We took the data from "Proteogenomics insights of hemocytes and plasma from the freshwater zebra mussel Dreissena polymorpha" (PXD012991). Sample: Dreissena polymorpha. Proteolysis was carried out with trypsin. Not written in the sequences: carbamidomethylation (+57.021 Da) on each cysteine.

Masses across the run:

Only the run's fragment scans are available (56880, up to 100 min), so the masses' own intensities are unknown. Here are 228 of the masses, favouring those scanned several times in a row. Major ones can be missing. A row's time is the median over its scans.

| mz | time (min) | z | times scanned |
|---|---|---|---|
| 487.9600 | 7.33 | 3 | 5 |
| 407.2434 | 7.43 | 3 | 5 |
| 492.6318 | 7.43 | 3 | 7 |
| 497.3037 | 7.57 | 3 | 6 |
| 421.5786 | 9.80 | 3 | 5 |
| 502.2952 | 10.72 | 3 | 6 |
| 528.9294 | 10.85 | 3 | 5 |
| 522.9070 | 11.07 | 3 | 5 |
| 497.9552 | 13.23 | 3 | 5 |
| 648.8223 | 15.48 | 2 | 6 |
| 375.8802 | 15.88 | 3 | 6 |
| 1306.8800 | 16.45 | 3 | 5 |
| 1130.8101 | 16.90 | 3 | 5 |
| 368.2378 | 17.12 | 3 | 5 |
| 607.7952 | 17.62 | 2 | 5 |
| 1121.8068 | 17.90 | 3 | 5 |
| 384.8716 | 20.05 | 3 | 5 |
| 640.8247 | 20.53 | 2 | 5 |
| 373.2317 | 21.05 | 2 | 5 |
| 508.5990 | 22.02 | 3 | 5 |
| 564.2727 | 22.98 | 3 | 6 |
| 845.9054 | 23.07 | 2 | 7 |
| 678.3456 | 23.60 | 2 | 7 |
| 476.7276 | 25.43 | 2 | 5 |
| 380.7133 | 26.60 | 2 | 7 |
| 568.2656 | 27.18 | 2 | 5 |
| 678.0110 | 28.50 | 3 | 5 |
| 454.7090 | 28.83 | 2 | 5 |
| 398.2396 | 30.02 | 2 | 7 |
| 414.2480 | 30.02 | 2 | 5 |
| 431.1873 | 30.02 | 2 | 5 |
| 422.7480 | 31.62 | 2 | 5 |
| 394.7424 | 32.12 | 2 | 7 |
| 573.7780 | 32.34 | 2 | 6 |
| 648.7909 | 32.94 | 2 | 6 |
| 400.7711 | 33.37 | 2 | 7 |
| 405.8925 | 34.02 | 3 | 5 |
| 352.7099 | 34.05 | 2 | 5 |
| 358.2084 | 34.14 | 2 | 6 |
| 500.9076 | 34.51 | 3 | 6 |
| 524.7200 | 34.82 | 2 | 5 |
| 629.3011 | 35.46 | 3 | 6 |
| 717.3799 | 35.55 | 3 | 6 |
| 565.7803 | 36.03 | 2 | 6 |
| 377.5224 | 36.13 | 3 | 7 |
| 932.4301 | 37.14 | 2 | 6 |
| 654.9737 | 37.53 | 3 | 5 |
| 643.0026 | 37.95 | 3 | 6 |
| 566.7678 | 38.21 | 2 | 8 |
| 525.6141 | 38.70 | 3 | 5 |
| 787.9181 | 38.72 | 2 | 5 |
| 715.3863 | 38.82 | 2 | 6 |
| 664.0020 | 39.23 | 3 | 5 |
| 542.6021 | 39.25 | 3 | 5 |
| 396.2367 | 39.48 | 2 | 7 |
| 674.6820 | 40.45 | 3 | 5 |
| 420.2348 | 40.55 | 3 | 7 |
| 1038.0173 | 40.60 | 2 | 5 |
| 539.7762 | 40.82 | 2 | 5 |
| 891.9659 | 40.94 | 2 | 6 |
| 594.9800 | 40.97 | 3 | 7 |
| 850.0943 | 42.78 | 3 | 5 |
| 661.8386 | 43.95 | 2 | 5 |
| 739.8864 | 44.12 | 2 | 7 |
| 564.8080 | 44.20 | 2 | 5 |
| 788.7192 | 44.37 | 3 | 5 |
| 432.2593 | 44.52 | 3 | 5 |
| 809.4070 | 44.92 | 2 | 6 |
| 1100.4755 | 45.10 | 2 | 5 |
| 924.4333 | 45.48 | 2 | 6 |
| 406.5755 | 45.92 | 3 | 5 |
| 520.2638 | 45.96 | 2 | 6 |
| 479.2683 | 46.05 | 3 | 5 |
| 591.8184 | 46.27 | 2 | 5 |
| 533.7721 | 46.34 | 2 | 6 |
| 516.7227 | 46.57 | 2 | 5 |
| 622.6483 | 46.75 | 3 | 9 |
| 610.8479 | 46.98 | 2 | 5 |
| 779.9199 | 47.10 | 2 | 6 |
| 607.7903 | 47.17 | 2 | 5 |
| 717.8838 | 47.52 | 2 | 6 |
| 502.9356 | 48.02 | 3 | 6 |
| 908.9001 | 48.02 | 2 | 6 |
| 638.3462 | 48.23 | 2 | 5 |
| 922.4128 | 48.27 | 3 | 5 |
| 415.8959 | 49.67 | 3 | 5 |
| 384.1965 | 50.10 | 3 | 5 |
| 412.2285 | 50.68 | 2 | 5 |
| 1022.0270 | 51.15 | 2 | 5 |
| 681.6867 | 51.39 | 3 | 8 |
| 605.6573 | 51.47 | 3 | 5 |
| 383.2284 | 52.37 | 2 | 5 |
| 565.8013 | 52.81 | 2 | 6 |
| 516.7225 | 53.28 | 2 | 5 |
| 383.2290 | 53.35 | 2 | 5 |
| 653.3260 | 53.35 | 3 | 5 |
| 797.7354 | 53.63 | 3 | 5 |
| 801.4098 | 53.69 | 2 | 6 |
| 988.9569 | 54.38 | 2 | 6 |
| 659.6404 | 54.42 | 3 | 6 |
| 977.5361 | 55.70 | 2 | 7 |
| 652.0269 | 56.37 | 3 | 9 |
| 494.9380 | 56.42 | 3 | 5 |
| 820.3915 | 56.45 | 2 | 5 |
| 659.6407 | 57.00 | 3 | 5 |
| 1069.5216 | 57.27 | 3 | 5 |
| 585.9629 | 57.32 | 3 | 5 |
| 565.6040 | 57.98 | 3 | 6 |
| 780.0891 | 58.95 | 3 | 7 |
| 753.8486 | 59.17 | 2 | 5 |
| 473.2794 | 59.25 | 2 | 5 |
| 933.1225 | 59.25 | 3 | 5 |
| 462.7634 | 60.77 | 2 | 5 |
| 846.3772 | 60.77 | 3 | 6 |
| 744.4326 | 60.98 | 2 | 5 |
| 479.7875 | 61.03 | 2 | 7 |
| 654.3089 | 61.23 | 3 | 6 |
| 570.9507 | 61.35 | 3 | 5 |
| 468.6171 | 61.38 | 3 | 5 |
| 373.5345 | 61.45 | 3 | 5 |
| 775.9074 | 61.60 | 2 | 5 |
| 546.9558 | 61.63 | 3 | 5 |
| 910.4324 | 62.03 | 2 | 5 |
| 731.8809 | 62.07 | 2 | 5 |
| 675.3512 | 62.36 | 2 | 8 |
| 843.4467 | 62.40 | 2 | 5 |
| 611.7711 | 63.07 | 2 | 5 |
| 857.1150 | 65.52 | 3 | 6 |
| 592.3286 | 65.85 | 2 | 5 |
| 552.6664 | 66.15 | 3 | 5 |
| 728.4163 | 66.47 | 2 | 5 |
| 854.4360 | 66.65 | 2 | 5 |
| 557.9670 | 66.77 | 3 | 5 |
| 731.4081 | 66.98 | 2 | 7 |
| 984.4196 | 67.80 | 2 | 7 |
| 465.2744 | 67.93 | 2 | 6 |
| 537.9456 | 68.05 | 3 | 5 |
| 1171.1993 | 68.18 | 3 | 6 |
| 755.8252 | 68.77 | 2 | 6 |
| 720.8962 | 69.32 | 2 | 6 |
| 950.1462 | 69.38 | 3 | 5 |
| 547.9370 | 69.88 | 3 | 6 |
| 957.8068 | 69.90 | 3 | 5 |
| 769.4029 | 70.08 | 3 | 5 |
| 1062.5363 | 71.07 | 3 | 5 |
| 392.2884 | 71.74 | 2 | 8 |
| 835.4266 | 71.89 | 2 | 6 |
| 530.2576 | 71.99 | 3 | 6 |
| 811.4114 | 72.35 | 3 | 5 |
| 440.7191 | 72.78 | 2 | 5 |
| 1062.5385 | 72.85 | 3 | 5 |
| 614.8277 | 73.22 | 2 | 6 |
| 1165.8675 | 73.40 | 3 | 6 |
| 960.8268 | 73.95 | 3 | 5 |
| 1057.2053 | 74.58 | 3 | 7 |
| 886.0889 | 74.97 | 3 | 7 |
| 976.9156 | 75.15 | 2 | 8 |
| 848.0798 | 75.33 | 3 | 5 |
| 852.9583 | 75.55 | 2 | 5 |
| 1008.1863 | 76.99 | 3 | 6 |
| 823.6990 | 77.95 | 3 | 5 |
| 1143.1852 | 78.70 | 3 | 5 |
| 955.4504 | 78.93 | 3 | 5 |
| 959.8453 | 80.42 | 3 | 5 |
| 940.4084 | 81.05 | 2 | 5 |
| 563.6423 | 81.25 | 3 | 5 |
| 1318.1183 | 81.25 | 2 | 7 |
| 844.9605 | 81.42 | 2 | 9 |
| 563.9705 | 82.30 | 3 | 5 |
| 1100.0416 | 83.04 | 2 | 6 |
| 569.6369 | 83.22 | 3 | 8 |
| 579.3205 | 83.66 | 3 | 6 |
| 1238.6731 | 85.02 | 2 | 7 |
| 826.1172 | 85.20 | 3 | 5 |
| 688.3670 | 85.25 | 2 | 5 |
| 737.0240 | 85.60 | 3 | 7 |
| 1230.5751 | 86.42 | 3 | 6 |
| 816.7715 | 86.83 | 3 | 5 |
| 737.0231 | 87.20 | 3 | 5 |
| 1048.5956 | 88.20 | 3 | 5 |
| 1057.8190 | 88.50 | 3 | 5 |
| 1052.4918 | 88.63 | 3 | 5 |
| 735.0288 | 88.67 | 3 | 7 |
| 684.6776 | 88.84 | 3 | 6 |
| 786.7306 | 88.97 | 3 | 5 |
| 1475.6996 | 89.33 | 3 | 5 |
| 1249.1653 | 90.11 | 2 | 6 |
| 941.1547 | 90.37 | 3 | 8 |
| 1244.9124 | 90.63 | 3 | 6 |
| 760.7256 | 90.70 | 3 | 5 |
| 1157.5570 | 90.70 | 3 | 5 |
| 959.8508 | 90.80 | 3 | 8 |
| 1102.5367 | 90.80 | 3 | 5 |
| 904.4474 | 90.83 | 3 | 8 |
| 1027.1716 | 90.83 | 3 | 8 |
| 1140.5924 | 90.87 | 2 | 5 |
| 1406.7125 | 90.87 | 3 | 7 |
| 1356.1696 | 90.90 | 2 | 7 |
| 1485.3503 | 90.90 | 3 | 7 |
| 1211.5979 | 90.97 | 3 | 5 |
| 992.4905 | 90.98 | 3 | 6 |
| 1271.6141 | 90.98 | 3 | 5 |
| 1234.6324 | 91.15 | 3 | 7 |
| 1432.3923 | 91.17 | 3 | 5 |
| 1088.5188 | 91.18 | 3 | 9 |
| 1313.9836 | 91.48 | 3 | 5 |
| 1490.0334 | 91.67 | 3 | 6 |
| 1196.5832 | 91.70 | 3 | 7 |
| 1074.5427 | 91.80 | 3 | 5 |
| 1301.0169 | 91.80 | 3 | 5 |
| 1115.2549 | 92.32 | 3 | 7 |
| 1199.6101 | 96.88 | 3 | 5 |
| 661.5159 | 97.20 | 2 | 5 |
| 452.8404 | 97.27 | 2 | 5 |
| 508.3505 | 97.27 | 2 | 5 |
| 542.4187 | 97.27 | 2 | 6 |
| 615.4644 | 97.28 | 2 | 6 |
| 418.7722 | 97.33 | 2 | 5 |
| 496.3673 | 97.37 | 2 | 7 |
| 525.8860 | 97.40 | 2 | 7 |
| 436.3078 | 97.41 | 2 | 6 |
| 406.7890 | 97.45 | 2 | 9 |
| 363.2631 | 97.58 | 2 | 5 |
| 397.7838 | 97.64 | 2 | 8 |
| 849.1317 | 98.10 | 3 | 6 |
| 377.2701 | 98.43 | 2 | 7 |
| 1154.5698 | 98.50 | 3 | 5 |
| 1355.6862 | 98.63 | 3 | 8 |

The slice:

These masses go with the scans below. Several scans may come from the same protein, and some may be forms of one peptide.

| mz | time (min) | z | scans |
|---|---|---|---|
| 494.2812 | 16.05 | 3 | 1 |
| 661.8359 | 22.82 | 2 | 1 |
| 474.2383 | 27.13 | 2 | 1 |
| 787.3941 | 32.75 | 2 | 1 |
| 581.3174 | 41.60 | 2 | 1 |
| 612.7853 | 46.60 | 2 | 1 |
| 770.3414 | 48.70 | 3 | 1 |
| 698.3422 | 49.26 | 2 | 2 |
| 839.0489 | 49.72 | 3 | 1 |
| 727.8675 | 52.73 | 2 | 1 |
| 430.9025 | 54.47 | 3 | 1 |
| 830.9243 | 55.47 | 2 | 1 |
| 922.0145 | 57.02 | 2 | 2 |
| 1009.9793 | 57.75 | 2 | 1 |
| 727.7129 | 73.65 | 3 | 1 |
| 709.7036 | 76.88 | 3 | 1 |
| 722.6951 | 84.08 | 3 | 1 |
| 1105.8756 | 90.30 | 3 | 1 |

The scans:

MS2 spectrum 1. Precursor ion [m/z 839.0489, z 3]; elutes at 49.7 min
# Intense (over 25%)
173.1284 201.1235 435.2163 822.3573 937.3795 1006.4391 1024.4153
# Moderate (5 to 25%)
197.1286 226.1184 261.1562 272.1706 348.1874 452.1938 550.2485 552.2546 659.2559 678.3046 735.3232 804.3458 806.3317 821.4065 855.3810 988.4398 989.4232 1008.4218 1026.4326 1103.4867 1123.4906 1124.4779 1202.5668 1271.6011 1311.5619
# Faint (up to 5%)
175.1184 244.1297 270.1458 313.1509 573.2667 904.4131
Peaks accounted for:
261.1562 y2 +NK
435.2163 y4 +SS
550.2485 y5 +D
678.3046 y6 +Q
735.3232 y7 +G
822.3573 y8 +S
937.3795 y9 +D
1024.4153 y10 +S
1123.4906 y11 +V
1311.5619 y13 +ST
201.1235 b2 +SL
348.1874 b3 +F
1006.4391 b9
1103.4867 b10 +P
552.2546 b10^2
1202.5668 b11 +V
244.1297 y2-17
804.3458 y8-18
988.4398 b9-18
989.4232 b9-17
1271.6011 b12-18
173.1284 a2
197.1286 PV internal
Suggested sequence: SLFGENDKDPVSTVSDSGQDSSNK picked at isotope +2
P(correct): 0.99
Protein: CYTH domain-containing protein (DPMN_175739, A0A9D4E7V0)

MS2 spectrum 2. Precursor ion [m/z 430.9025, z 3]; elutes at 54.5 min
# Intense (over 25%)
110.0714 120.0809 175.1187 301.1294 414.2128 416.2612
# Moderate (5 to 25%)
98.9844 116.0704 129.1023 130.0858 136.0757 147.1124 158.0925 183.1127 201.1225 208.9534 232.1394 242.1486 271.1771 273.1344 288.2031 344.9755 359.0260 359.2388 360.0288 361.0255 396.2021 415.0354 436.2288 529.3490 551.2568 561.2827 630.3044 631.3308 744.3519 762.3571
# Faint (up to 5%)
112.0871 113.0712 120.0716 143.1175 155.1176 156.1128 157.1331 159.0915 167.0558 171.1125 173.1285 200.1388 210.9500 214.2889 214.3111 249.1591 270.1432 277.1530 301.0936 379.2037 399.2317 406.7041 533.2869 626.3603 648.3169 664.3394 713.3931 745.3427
Peaks accounted for:
175.1187 y1 +R
288.2031 y2 +I
359.2388 y3 +A
416.2612 y4 +G
529.3490 y5 +I
301.1294 b2 +HY
414.2128 b3 +I
561.2827 b4 +F
648.3169 b5 +S
762.3571 b6 +N
158.0925 y1-17
271.1771 y2-17
399.2317 y4-17
626.3603 y6-17
713.3931 y7-17
396.2021 b3-18
630.3044 b5-18
744.3519 b6-18
273.1344 a2
533.2869 a4
143.1175 IG-28 internal
171.1125 IG internal
242.1486 IGA internal
249.1591 YI-28 internal
277.1530 YI internal
110.0714 imm. H
112.0871 imm. R-17
120.0809 imm. F
136.0757 imm. Y
Suggested sequence: HYIFSNIGAIR
P(correct): 0.99
Protein: DH domain-containing protein (DPMN_124233, A0A9D4JS03)

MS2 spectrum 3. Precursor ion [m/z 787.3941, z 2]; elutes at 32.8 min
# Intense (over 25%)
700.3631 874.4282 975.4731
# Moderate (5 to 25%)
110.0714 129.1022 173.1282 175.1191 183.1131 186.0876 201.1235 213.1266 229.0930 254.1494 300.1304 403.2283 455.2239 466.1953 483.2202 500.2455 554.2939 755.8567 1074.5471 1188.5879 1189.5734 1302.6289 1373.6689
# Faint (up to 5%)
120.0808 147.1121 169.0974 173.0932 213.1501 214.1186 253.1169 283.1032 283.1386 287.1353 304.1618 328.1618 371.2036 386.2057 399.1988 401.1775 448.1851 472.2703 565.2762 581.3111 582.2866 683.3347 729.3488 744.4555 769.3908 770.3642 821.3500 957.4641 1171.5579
Peaks accounted for:
175.1191 y1 +R
304.1618 y2 +E
403.2283 y3 +V
975.4731 y9
1074.5471 y10 +V
1188.5879 y11 +N
1302.6289 y12 +N
1373.6689 y13 +A
201.1235 b2 +VT
386.2057 b4 +AN
500.2455 b5 +N
700.3631 b7 +VT
874.4282 b9 +SS
1171.5579 b12 +PAE
287.1353 y2-17
957.4641 y9-18
729.3488 y14-17^2
183.1131 b2-18
254.1494 b3-18
483.2202 b5-17
581.3111 b6-18
582.2866 b6-17
683.3347 b7-17
769.3908 b8-18
770.3642 b8-17
173.1282 a2
169.0974 PA internal
173.0932 TA internal
186.0876 AN internal
214.1186 NV internal
229.0930 NN internal
300.1304 ANN internal
328.1618 NNV internal
399.1988 ANNV internal
401.1775 TANN internal
Suggested sequence: VTANNVTSSPAEVER
P(correct): 0.99
Protein: Methionine--tRNA ligase, cytoplasmic (DPMN_194751, A0A9D3Y3E4)

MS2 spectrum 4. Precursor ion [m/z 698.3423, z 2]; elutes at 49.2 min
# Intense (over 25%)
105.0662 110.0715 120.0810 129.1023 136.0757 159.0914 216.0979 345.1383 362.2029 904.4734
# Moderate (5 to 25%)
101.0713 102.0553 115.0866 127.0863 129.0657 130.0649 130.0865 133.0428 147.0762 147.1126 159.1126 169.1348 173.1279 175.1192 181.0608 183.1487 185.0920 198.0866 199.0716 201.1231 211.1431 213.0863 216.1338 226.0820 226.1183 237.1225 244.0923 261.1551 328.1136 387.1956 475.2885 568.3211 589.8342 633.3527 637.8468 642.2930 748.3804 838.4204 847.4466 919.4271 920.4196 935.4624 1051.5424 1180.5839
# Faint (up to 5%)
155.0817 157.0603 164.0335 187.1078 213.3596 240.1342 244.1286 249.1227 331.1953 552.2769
Peaks accounted for:
147.1126 y1 +K
261.1551 y2 +N
362.2029 y3 +T
475.2885 y4 +L
633.3527 y6 +SA
748.3804 y7 +D
847.4466 y8 +V
904.4734 y9 +G
1051.5424 y10 +F
1180.5839 y11 +E
216.0979 b2 +SQ
345.1383 b3 +E
129.1023 y1-18
130.0865 y1-17
244.1286 y2-17
198.0866 b2-18
199.0716 b2-17
328.1136 b3-17
101.0713 imm. Q
102.0553 imm. E
120.0810 imm. F
Suggested sequence: SQEFGVDSALTNK
P(correct): 0.99
Protein: DH domain-containing protein (DPMN_124233, A0A9D4JS03)

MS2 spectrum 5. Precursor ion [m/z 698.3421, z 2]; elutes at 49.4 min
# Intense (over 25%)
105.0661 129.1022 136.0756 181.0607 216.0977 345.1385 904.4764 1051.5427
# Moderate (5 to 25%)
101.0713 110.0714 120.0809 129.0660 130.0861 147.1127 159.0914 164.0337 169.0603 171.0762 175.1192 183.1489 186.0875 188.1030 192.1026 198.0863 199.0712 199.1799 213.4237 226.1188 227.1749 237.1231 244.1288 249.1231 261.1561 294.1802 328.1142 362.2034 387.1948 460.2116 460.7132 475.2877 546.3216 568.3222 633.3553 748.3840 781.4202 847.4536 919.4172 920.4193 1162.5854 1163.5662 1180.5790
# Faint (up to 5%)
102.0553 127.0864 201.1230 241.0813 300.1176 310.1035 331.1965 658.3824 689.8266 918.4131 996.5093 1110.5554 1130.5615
The same precursor as scan 4 and at about the same time. Shared peaks include that scan's y3, y4, y6, y7, y8, y9, y10 and y11.
Peaks accounted for:
147.1127 y1 +K
261.1561 y2 +N
362.2034 y3 +T
475.2877 y4 +L
546.3216 y5 +A
633.3553 y6 +S
748.3840 y7 +D
847.4536 y8 +V
904.4764 y9 +G
1051.5427 y10 +F
1180.5790 y11 +E
216.0977 b2 +SQ
345.1385 b3 +E
129.1022 y1-18
130.0861 y1-17
244.1288 y2-17
1163.5662 y11-17
198.0863 b2-18
199.0712 b2-17
328.1142 b3-17
188.1030 a2
689.8266 parent-17^2
101.0713 imm. Q
102.0553 imm. E
120.0809 imm. F
Suggested sequence: SQEFGVDSALTNK
P(correct): 0.99
Protein: DH domain-containing protein (DPMN_124233, A0A9D4JS03)

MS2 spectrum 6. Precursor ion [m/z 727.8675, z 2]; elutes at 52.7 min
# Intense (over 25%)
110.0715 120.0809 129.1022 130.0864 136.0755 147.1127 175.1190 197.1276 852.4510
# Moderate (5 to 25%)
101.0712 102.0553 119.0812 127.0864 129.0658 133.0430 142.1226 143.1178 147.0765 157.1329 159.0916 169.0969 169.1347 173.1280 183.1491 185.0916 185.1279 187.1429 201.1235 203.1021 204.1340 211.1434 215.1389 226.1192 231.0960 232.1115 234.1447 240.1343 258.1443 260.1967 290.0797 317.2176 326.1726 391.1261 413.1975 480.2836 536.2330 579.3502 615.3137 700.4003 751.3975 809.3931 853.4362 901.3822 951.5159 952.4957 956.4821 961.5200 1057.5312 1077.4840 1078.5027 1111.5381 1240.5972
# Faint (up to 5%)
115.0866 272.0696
Peaks accounted for:
147.1127 y1 +K
204.1340 y2 +G
317.2176 y3 +L
480.2836 y4 +Y
579.3502 y5 +V
751.3975 y7 +GD
852.4510 y8 +T
951.5159 y9 +V
1111.5381 y10 +C
1240.5972 y11 +E
215.1389 b2 +IT
129.1022 y1-18
130.0864 y1-17
197.1276 b2-18
326.1726 b3-18
187.1429 a2
240.1343 VTG-18 internal
258.1443 VTG internal
391.1261 TEC internal
102.0553 imm. E
133.0430 imm. C(cam)
136.0755 imm. Y
Suggested sequence: ITECVTGDVYLGK
P(correct): 0.90
Protein: CYTH domain-containing protein (DPMN_175739, A0A9D4E7V0)

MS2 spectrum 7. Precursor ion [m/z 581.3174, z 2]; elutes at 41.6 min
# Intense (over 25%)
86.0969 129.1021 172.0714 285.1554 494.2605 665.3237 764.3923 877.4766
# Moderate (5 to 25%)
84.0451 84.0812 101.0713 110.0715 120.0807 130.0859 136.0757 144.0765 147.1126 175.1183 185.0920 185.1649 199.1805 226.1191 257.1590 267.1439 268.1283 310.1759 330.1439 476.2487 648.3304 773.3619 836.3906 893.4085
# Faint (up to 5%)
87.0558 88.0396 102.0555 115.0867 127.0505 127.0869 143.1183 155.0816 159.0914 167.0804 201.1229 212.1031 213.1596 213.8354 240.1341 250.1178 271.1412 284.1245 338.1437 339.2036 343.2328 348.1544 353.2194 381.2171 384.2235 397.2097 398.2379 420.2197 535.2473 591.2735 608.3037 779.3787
Peaks accounted for:
147.1126 y1 +K
310.1759 y2 +Y
397.2097 y3 +S
494.2605 y4 +P
608.3037 y5 +N
665.3237 y6 +G
764.3923 y7 +V
877.4766 y8 +I
172.0714 b2 +NG
285.1554 b3 +I
398.2379 b4 +I
129.1021 y1-18
130.0859 y1-17
476.2487 y4-18
591.2735 y5-17
267.1439 b3-18
268.1283 b3-17
381.2171 b4-17
87.0558 a1
144.0765 a2
257.1590 a3
167.0804 PS-18 internal
185.0920 PS internal
185.1649 IV-28 internal
212.1031 NP internal
213.1596 IV internal
271.1412 VGN internal
330.1439 PSY-18 internal
348.1544 PSY internal
384.2235 IVGN internal
84.0812 imm. K-17
86.0969 imm. L/I
136.0757 imm. Y
Suggested sequence: NGIIVGNPSYK
P(correct): 0.99
Protein: Sushi domain-containing protein (DPMN_097607, A0A9D4R5W0)

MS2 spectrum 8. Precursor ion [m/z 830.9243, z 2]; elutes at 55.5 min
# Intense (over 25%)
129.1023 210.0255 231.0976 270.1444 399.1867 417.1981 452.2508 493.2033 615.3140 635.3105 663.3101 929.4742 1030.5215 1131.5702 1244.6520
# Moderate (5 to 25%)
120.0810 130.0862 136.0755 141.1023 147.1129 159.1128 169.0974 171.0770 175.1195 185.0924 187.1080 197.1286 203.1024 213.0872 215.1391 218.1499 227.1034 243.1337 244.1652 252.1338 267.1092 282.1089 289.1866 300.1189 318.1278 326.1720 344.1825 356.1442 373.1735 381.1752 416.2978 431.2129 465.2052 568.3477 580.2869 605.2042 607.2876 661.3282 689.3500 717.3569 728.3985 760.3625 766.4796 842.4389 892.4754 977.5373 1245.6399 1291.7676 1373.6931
Peaks accounted for:
147.1129 y1 +K
218.1499 y2 +A
289.1866 y3 +A
452.2508 y4 +Y
615.3140 y5 +Y
728.3985 y6 +L
842.4389 y7 +N
929.4742 y8 +S
1030.5215 y9 +T
1131.5702 y10 +T
1244.6520 y11 +I
1373.6931 y12 +E
187.1080 b2 +VS
417.1981 b4 +TE
129.1023 y1-18
130.0862 y1-17
169.0974 b2-18
270.1444 b3-18
399.1867 b4-18
159.1128 a2
185.0924 TT-18 internal
197.1286 IT-18 internal
203.1024 TT internal
213.0872 TE-18 internal
215.1391 IT internal
231.0976 TE internal
243.1337 EI internal
300.1189 STE-18 internal
318.1278 STE internal
326.1720 TEI-18 internal
344.1825 TEI internal
431.2129 STEI internal
136.0755 imm. Y
Suggested sequence: VSTEITTSNLYYAAK
P(correct): 0.99
Protein: CYTH domain-containing protein (DPMN_175739, A0A9D4E7V0)

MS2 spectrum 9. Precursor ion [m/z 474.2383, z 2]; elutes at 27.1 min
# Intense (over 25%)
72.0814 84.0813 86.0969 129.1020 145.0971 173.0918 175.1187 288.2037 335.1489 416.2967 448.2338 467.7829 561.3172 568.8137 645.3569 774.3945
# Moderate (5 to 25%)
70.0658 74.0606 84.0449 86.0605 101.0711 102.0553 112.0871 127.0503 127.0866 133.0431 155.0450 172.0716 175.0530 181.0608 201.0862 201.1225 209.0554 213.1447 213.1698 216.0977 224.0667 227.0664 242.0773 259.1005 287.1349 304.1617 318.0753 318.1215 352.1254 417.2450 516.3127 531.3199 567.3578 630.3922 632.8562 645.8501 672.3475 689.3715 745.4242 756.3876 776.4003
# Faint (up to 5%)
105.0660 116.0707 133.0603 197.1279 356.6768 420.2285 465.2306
Peaks accounted for:
175.1187 y1 +R
335.1489 y2 +C
448.2338 y3 +L
561.3172 y4 +L
689.3715 y5 +Q
776.4003 y6 +S
172.0716 b2 +GN
259.1005 b3 +S
318.1215 y2-17
672.3475 y5-17
155.0450 b2-17
242.0773 b3-17
465.2306 parent-18^2
84.0449 imm. Q-17
86.0969 imm. L/I
101.0711 imm. Q
112.0871 imm. R-17
133.0431 imm. C(cam)
Suggested sequence: GNSQLLCR
P(correct): 0.99
Protein: Sushi domain-containing protein (DPMN_097607, A0A9D4R5W0)
Another precursor seems to contribute: TAEEVIER, 2+, precursor 473.74. Ions: b2 173.0918, y2 304.1617, y3 417.2450, y4 516.3127, y5 645.3569, y6 774.3945

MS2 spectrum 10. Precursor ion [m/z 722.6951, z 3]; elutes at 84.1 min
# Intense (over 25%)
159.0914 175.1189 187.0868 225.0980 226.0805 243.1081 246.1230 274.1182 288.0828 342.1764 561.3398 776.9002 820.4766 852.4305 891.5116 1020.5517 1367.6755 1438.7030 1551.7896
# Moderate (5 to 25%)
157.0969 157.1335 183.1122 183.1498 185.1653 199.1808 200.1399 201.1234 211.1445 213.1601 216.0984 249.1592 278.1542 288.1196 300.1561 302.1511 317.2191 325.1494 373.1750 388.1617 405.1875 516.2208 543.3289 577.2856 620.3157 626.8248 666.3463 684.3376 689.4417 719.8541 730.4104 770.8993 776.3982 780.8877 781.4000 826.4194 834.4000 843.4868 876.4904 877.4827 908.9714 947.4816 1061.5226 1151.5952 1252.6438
Peaks accounted for:
317.2191 y3 +GIK
561.3398 y5 +PF
820.4766 y7 +MK
891.5116 y8 +A
1020.5517 y9 +E
1151.5952 y10 +M
1252.6438 y11 +T
626.8248 y11^2
1367.6755 y12 +D
684.3376 y12^2
1438.7030 y13 +A
719.8541 y13^2
1551.7896 y14 +L
776.3982 y14^2
274.1182 b2 +SW
388.1617 b3 +N
516.2208 b4 +Q
781.4000 b7-18
246.1230 a2
185.1653 VL-28 internal
213.1601 VL internal
243.1081 NQ internal
288.1196 ADT internal
300.1561 LAD internal
302.1511 PFG internal
342.1764 NQV internal
159.0914 imm. W
776.9002 y14^2 M+1
Suggested sequence: SWNQVLADTMEAMKPFGIK
P(correct): 0.99
Protein: Cysteine--tRNA ligase, cytoplasmic (DPMN_014890, A0A9D4NCL4)

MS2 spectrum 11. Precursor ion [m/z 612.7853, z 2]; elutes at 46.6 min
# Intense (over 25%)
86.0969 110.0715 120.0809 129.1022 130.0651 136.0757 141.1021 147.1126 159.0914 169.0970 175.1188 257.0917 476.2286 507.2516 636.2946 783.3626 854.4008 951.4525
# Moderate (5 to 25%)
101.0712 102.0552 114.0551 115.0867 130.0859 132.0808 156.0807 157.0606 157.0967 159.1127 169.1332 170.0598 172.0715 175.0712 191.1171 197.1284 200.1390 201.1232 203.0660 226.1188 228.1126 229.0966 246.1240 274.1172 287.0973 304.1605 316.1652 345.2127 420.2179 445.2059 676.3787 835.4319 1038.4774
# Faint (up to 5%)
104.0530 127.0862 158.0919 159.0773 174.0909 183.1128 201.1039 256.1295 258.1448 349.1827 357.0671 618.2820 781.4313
Peaks accounted for:
175.1188 y1 +R
349.1827 y3 +SS
420.2179 y4 +A
507.2516 y5 +S
636.2946 y6 +E
783.3626 y7 +F
854.4008 y8 +A
951.4525 y9 +P
476.2286 y9^2
1038.4774 y10 +S
274.1172 b2 +WS
158.0919 y1-17
618.2820 y6-18
246.1240 a2
141.1021 PA-28 internal
157.0606 SS-18 internal
159.0773 SA internal
169.0970 PA internal
175.0712 SS internal
256.1295 SPA internal
316.1652 PAF internal
445.2059 PAFE internal
102.0552 imm. E
120.0809 imm. F
159.0914 imm. W
Suggested sequence: WSPAFESASSR
P(correct): 0.99
Protein: CYTH domain-containing protein (DPMN_175739, A0A9D4E7V0)

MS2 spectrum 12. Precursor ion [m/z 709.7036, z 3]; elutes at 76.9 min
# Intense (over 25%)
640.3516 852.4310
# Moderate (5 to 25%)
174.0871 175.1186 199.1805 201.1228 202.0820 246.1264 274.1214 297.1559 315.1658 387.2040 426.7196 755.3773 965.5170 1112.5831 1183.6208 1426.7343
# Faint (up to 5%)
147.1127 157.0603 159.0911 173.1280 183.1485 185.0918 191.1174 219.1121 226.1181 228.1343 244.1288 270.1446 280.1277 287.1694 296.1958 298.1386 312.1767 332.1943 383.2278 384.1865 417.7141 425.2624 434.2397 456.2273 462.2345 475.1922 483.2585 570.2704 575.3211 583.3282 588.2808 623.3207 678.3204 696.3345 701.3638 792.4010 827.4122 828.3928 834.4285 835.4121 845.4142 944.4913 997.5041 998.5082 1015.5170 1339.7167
Peaks accounted for:
175.1186 y1 +R
312.1767 y2 +H
425.2624 y3 +I
583.3282 y5 +GT
640.3516 y6 +G
755.3773 y7 +D
852.4310 y8 +P
426.7196 y8^2
965.5170 y9 +L
483.2585 y9^2
1112.5831 y10 +F
1183.6208 y11 +A
1339.7167 y13 +GV
1426.7343 y14 +S
202.0820 b2 +NS
315.1658 b3 +L
475.1922 b4 +C
588.2808 b5 +L
701.3638 b6 +I
845.4142 b8 +SG
944.4913 b9 +V
1015.5170 b10 +A
623.3207 y6-17
834.4285 y8-18
835.4121 y8-17
417.7141 y8-18^2
297.1559 b3-18
298.1386 b3-17
570.2704 b5-18
827.4122 b8-18
828.3928 b8-17
997.5041 b10-18
998.5082 b10-17
174.0871 a2
287.1694 a3
173.1280 SL-28 internal
191.1174 AF-28 internal
201.1228 SL internal
219.1121 AF internal
226.1181 SGV-18 internal
228.1343 GVA internal
244.1288 SGV internal
246.1264 LC-28 internal
274.1214 LC internal
332.1943 AFL internal
387.2040 LCL internal
Suggested sequence: NSLCLISGVAFLPDGGTIHR
P(correct): 0.75

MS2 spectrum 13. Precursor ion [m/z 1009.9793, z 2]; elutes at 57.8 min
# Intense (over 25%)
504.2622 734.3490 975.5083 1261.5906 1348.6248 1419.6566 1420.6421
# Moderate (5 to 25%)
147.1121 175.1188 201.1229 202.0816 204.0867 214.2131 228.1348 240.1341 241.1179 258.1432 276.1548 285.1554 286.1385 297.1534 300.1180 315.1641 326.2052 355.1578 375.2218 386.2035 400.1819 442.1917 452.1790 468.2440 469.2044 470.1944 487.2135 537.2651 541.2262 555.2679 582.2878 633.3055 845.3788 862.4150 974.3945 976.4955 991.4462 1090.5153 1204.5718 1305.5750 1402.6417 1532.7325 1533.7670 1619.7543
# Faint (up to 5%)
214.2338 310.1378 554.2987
Peaks accounted for:
147.1121 y1 +K
276.1548 y2 +E
375.2218 y3 +V
504.2622 y4 +E
633.3055 y5 +E
734.3490 y6 +T
862.4150 y7 +Q
975.5083 y8 +L
1090.5153 y9 +D
1204.5718 y10 +N
1261.5906 y11 +G
1348.6248 y12 +S
1419.6566 y13 +A
1532.7325 y14 +L
1619.7543 y15 +S
286.1385 b3 +DGI
400.1819 b4 +N
487.2135 b5 +S
845.3788 y7-17
1402.6417 y13-17
469.2044 b5-18
470.1944 b5-17
582.2878 b6-18
258.1432 a3
201.1229 SL internal
202.0816 NS internal
228.1348 IN internal
285.1554 GIN internal
297.1534 INS-18 internal
315.1641 INS internal
386.2035 NSLA internal
Suggested sequence: DGINSLASGNDLQTEEVEK
P(correct): 0.99
Protein: RH2 domain-containing protein (DPMN_107137, A0A9D4QJM4)

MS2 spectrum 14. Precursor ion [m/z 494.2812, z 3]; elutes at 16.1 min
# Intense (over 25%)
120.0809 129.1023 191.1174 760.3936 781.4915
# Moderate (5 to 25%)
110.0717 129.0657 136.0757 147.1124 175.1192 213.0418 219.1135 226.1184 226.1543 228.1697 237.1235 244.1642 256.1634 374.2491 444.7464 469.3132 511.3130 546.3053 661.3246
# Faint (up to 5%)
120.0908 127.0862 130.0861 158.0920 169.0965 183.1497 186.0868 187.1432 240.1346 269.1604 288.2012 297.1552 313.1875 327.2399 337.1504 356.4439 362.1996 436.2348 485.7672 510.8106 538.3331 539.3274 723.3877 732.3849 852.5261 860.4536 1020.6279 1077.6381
Peaks accounted for:
147.1124 y1 +K
244.1642 y2 +P
469.3132 y4 +PK
781.4915 y7 +PSK
852.5261 y8 +A
1020.6279 y10 +PA
510.8106 y10^2
1077.6381 y11 +G
539.3274 y11^2
219.1135 b2 +FA
129.1023 y1-18
130.0861 y1-17
226.1543 y2-18
191.1174 a2
226.1184 GPA internal
240.1346 PAA internal
297.1552 GPAA internal
313.1875 PSK internal
538.3331 PSKPK internal
120.0809 imm. F
Suggested sequence: FAGQGPAAPSKPKPK
P(correct): 0.99
Protein: Methionine--tRNA ligase, cytoplasmic (DPMN_194751, A0A9D3Y3E4)

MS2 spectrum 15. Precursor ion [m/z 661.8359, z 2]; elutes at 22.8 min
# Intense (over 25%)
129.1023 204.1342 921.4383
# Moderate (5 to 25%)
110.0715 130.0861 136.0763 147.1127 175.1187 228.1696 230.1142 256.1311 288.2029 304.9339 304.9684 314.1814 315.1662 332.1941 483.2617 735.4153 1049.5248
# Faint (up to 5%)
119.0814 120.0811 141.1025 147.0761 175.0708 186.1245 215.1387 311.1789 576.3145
Peaks accounted for:
147.1127 y1 +K
204.1342 y2 +G
332.1941 y3 +Q
576.3145 y5 +ML
921.4383 y8 +SEE
1049.5248 y9 +K
175.0708 b2 +SS
129.1023 y1-18
130.0861 y1-17
186.1245 y2-18
314.1814 y3-18
315.1662 y3-17
256.1311 b3-18
147.0761 a2
Suggested sequence: SSVKSEEMLQGK
P(correct): 0.98
Protein: CYTH domain-containing protein (DPMN_175739, A0A9D4E7V0)

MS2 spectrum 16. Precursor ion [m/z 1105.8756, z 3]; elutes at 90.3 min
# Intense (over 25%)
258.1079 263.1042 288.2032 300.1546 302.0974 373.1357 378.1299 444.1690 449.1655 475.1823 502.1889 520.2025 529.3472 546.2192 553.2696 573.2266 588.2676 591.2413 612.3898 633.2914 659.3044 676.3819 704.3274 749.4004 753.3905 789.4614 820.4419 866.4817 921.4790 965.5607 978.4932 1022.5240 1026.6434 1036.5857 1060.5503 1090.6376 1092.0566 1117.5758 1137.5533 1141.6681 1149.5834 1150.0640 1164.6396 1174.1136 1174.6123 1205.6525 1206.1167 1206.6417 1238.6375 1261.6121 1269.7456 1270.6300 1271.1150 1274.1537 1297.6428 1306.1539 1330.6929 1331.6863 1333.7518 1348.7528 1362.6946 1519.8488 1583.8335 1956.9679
Peaks accounted for: none made
Suggested sequence: unidentified

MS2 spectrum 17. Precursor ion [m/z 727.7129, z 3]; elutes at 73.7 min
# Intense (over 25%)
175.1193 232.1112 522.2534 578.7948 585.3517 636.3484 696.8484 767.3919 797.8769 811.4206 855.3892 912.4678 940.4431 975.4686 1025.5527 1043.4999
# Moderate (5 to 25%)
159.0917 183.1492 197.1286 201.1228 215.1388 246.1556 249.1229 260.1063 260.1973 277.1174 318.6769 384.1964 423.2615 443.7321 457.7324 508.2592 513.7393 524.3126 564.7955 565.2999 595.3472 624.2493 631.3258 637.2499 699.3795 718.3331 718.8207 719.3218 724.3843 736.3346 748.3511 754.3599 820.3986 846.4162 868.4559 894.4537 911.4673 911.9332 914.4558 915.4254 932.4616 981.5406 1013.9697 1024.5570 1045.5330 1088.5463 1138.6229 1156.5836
Peaks accounted for:
260.1973 y2 +LK
423.2615 y3 +Y
524.3126 y4 +T
595.3472 y5 +A
724.3843 y6 +E
811.4206 y7 +S
912.4678 y8 +T
1025.5527 y9 +L
636.3484 b5
318.6769 b5^2
767.3919 b6 +M
384.1964 b6^2
914.4558 b7 +F
457.7324 b7^2
1043.4999 b8 +E
522.2534 b8^2
1156.5836 b9 +I
578.7948 b9^2
894.4537 y8-18
513.7393 b8-17^2
197.1286 LT-18 internal
215.1388 LT internal
249.1229 FE-28 internal
277.1174 FE internal
Suggested sequence: KLQEHMFEILTSEATYLK
P(correct): 0.99
Protein: DH domain-containing protein (DPMN_124233, A0A9D4JS03)

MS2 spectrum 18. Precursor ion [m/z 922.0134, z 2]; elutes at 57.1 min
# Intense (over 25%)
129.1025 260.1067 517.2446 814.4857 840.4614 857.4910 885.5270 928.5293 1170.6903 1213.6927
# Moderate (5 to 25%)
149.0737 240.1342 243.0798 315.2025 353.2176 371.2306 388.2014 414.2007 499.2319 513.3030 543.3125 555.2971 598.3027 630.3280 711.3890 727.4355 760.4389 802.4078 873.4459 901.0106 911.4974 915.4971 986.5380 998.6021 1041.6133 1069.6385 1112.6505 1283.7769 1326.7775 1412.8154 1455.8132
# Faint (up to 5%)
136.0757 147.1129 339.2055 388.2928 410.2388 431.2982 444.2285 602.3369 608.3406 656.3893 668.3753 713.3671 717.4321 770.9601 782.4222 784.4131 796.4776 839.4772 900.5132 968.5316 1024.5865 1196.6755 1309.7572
Peaks accounted for: none made
Suggested sequence: not identified

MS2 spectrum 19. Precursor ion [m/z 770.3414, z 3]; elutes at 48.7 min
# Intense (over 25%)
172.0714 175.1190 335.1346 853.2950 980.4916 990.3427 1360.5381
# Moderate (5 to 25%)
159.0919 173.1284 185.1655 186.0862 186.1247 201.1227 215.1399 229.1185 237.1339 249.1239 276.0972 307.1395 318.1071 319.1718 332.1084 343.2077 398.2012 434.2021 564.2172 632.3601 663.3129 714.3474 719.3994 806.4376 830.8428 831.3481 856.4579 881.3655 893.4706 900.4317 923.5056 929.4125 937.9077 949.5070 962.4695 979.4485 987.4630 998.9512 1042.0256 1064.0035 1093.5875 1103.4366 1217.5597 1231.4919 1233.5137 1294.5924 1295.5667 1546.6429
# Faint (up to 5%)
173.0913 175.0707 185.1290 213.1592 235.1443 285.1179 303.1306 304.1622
Peaks accounted for:
175.1190 y1 +R
564.2172 y4 +NCD
853.2950 y6 +CE
990.3427 y7 +H
1103.4366 y8 +L
1231.4919 y9 +Q
1360.5381 y10 +E
1546.6429 y12 +SV
830.8428 y13^2 +N
881.3655 y14^2 +T
937.9077 y15^2 +L
172.0714 b2 +NG
335.1346 b3 +Y
434.2021 b4 +V
318.1071 b3-17
307.1395 a3
185.1655 VL-28 internal
201.1227 VE-28 internal
213.1592 VL internal
215.1399 LT internal
229.1185 VE internal
285.1179 TNS-18 internal
303.1306 TNS internal
831.3481 y13^2 M+1
Suggested sequence: NGYVLTNSVEQLHCENCDR picked at isotope +1
P(correct): 0.99
Protein: Methionine--tRNA ligase, cytoplasmic (DPMN_194751, A0A9D3Y3E4)

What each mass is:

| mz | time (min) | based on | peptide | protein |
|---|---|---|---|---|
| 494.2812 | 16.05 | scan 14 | FAGQGPAAPSKPKPK | Methionine--tRNA ligase, cytoplasmic (A0A9D3Y3E4) |
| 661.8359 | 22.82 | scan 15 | SSVKSEEMLQGK | CYTH domain-containing protein (A0A9D4E7V0) |
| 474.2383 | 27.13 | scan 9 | GNSQLLCR | Sushi domain-containing protein (A0A9D4R5W0) |
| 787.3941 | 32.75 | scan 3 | VTANNVTSSPAEVER | Methionine--tRNA ligase, cytoplasmic (A0A9D3Y3E4) |
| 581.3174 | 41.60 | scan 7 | NGIIVGNPSYK | Sushi domain-containing protein (A0A9D4R5W0) |
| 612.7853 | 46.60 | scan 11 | WSPAFESASSR | CYTH domain-containing protein (A0A9D4E7V0) |
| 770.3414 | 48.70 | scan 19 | NGYVLTNSVEQLHCENCDR picked at isotope +1 | Methionine--tRNA ligase, cytoplasmic (A0A9D3Y3E4) |
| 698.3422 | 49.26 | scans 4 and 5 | SQEFGVDSALTNK | DH domain-containing protein (A0A9D4JS03) |
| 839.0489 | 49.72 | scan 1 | SLFGENDKDPVSTVSDSGQDSSNK picked at isotope +2 | CYTH domain-containing protein (A0A9D4E7V0) |
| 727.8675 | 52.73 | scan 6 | ITECVTGDVYLGK | CYTH domain-containing protein (A0A9D4E7V0) |
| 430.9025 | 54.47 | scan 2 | HYIFSNIGAIR | DH domain-containing protein (A0A9D4JS03) |
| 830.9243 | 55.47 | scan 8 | VSTEITTSNLYYAAK | CYTH domain-containing protein (A0A9D4E7V0) |
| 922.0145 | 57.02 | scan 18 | unknown | - |
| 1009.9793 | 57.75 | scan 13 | DGINSLASGNDLQTEEVEK | RH2 domain-containing protein (A0A9D4QJM4) |
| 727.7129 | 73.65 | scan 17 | KLQEHMFEILTSEATYLK | DH domain-containing protein (A0A9D4JS03) |
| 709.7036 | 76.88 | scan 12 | NSLCLISGVAFLPDGGTIHR (uncertain) | - |
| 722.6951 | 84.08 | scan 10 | SWNQVLADTMEAMKPFGIK | Cysteine--tRNA ligase, cytoplasmic (A0A9D4NCL4) |
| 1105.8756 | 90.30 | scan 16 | unknown | - |

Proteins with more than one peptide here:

- Scans 1, 6, 8, 11 and 15: 5 peptides of CYTH domain-containing protein (DPMN_175739, A0A9D4E7V0). These scans cover residues 42-65, 149-161, 213-227, 259-269 and 487-498 of its 658 residues.
- Scans 2, 4, 5 and 17: 3 peptides of DH domain-containing protein (DPMN_124233, A0A9D4JS03). These scans cover residues 1275-1292, 1304-1316 and 1325-1335 of its 1390 residues.
- Scans 3, 14 and 19: 3 peptides of Methionine--tRNA ligase, cytoplasmic (DPMN_194751, A0A9D3Y3E4). These scans cover residues 188-206, 628-642 and 734-748 of its 809 residues.
- Scans 7 and 9: 2 peptides of Sushi domain-containing protein (DPMN_097607, A0A9D4R5W0). These scans cover residues 6-16 and 33-40 of its 335 residues.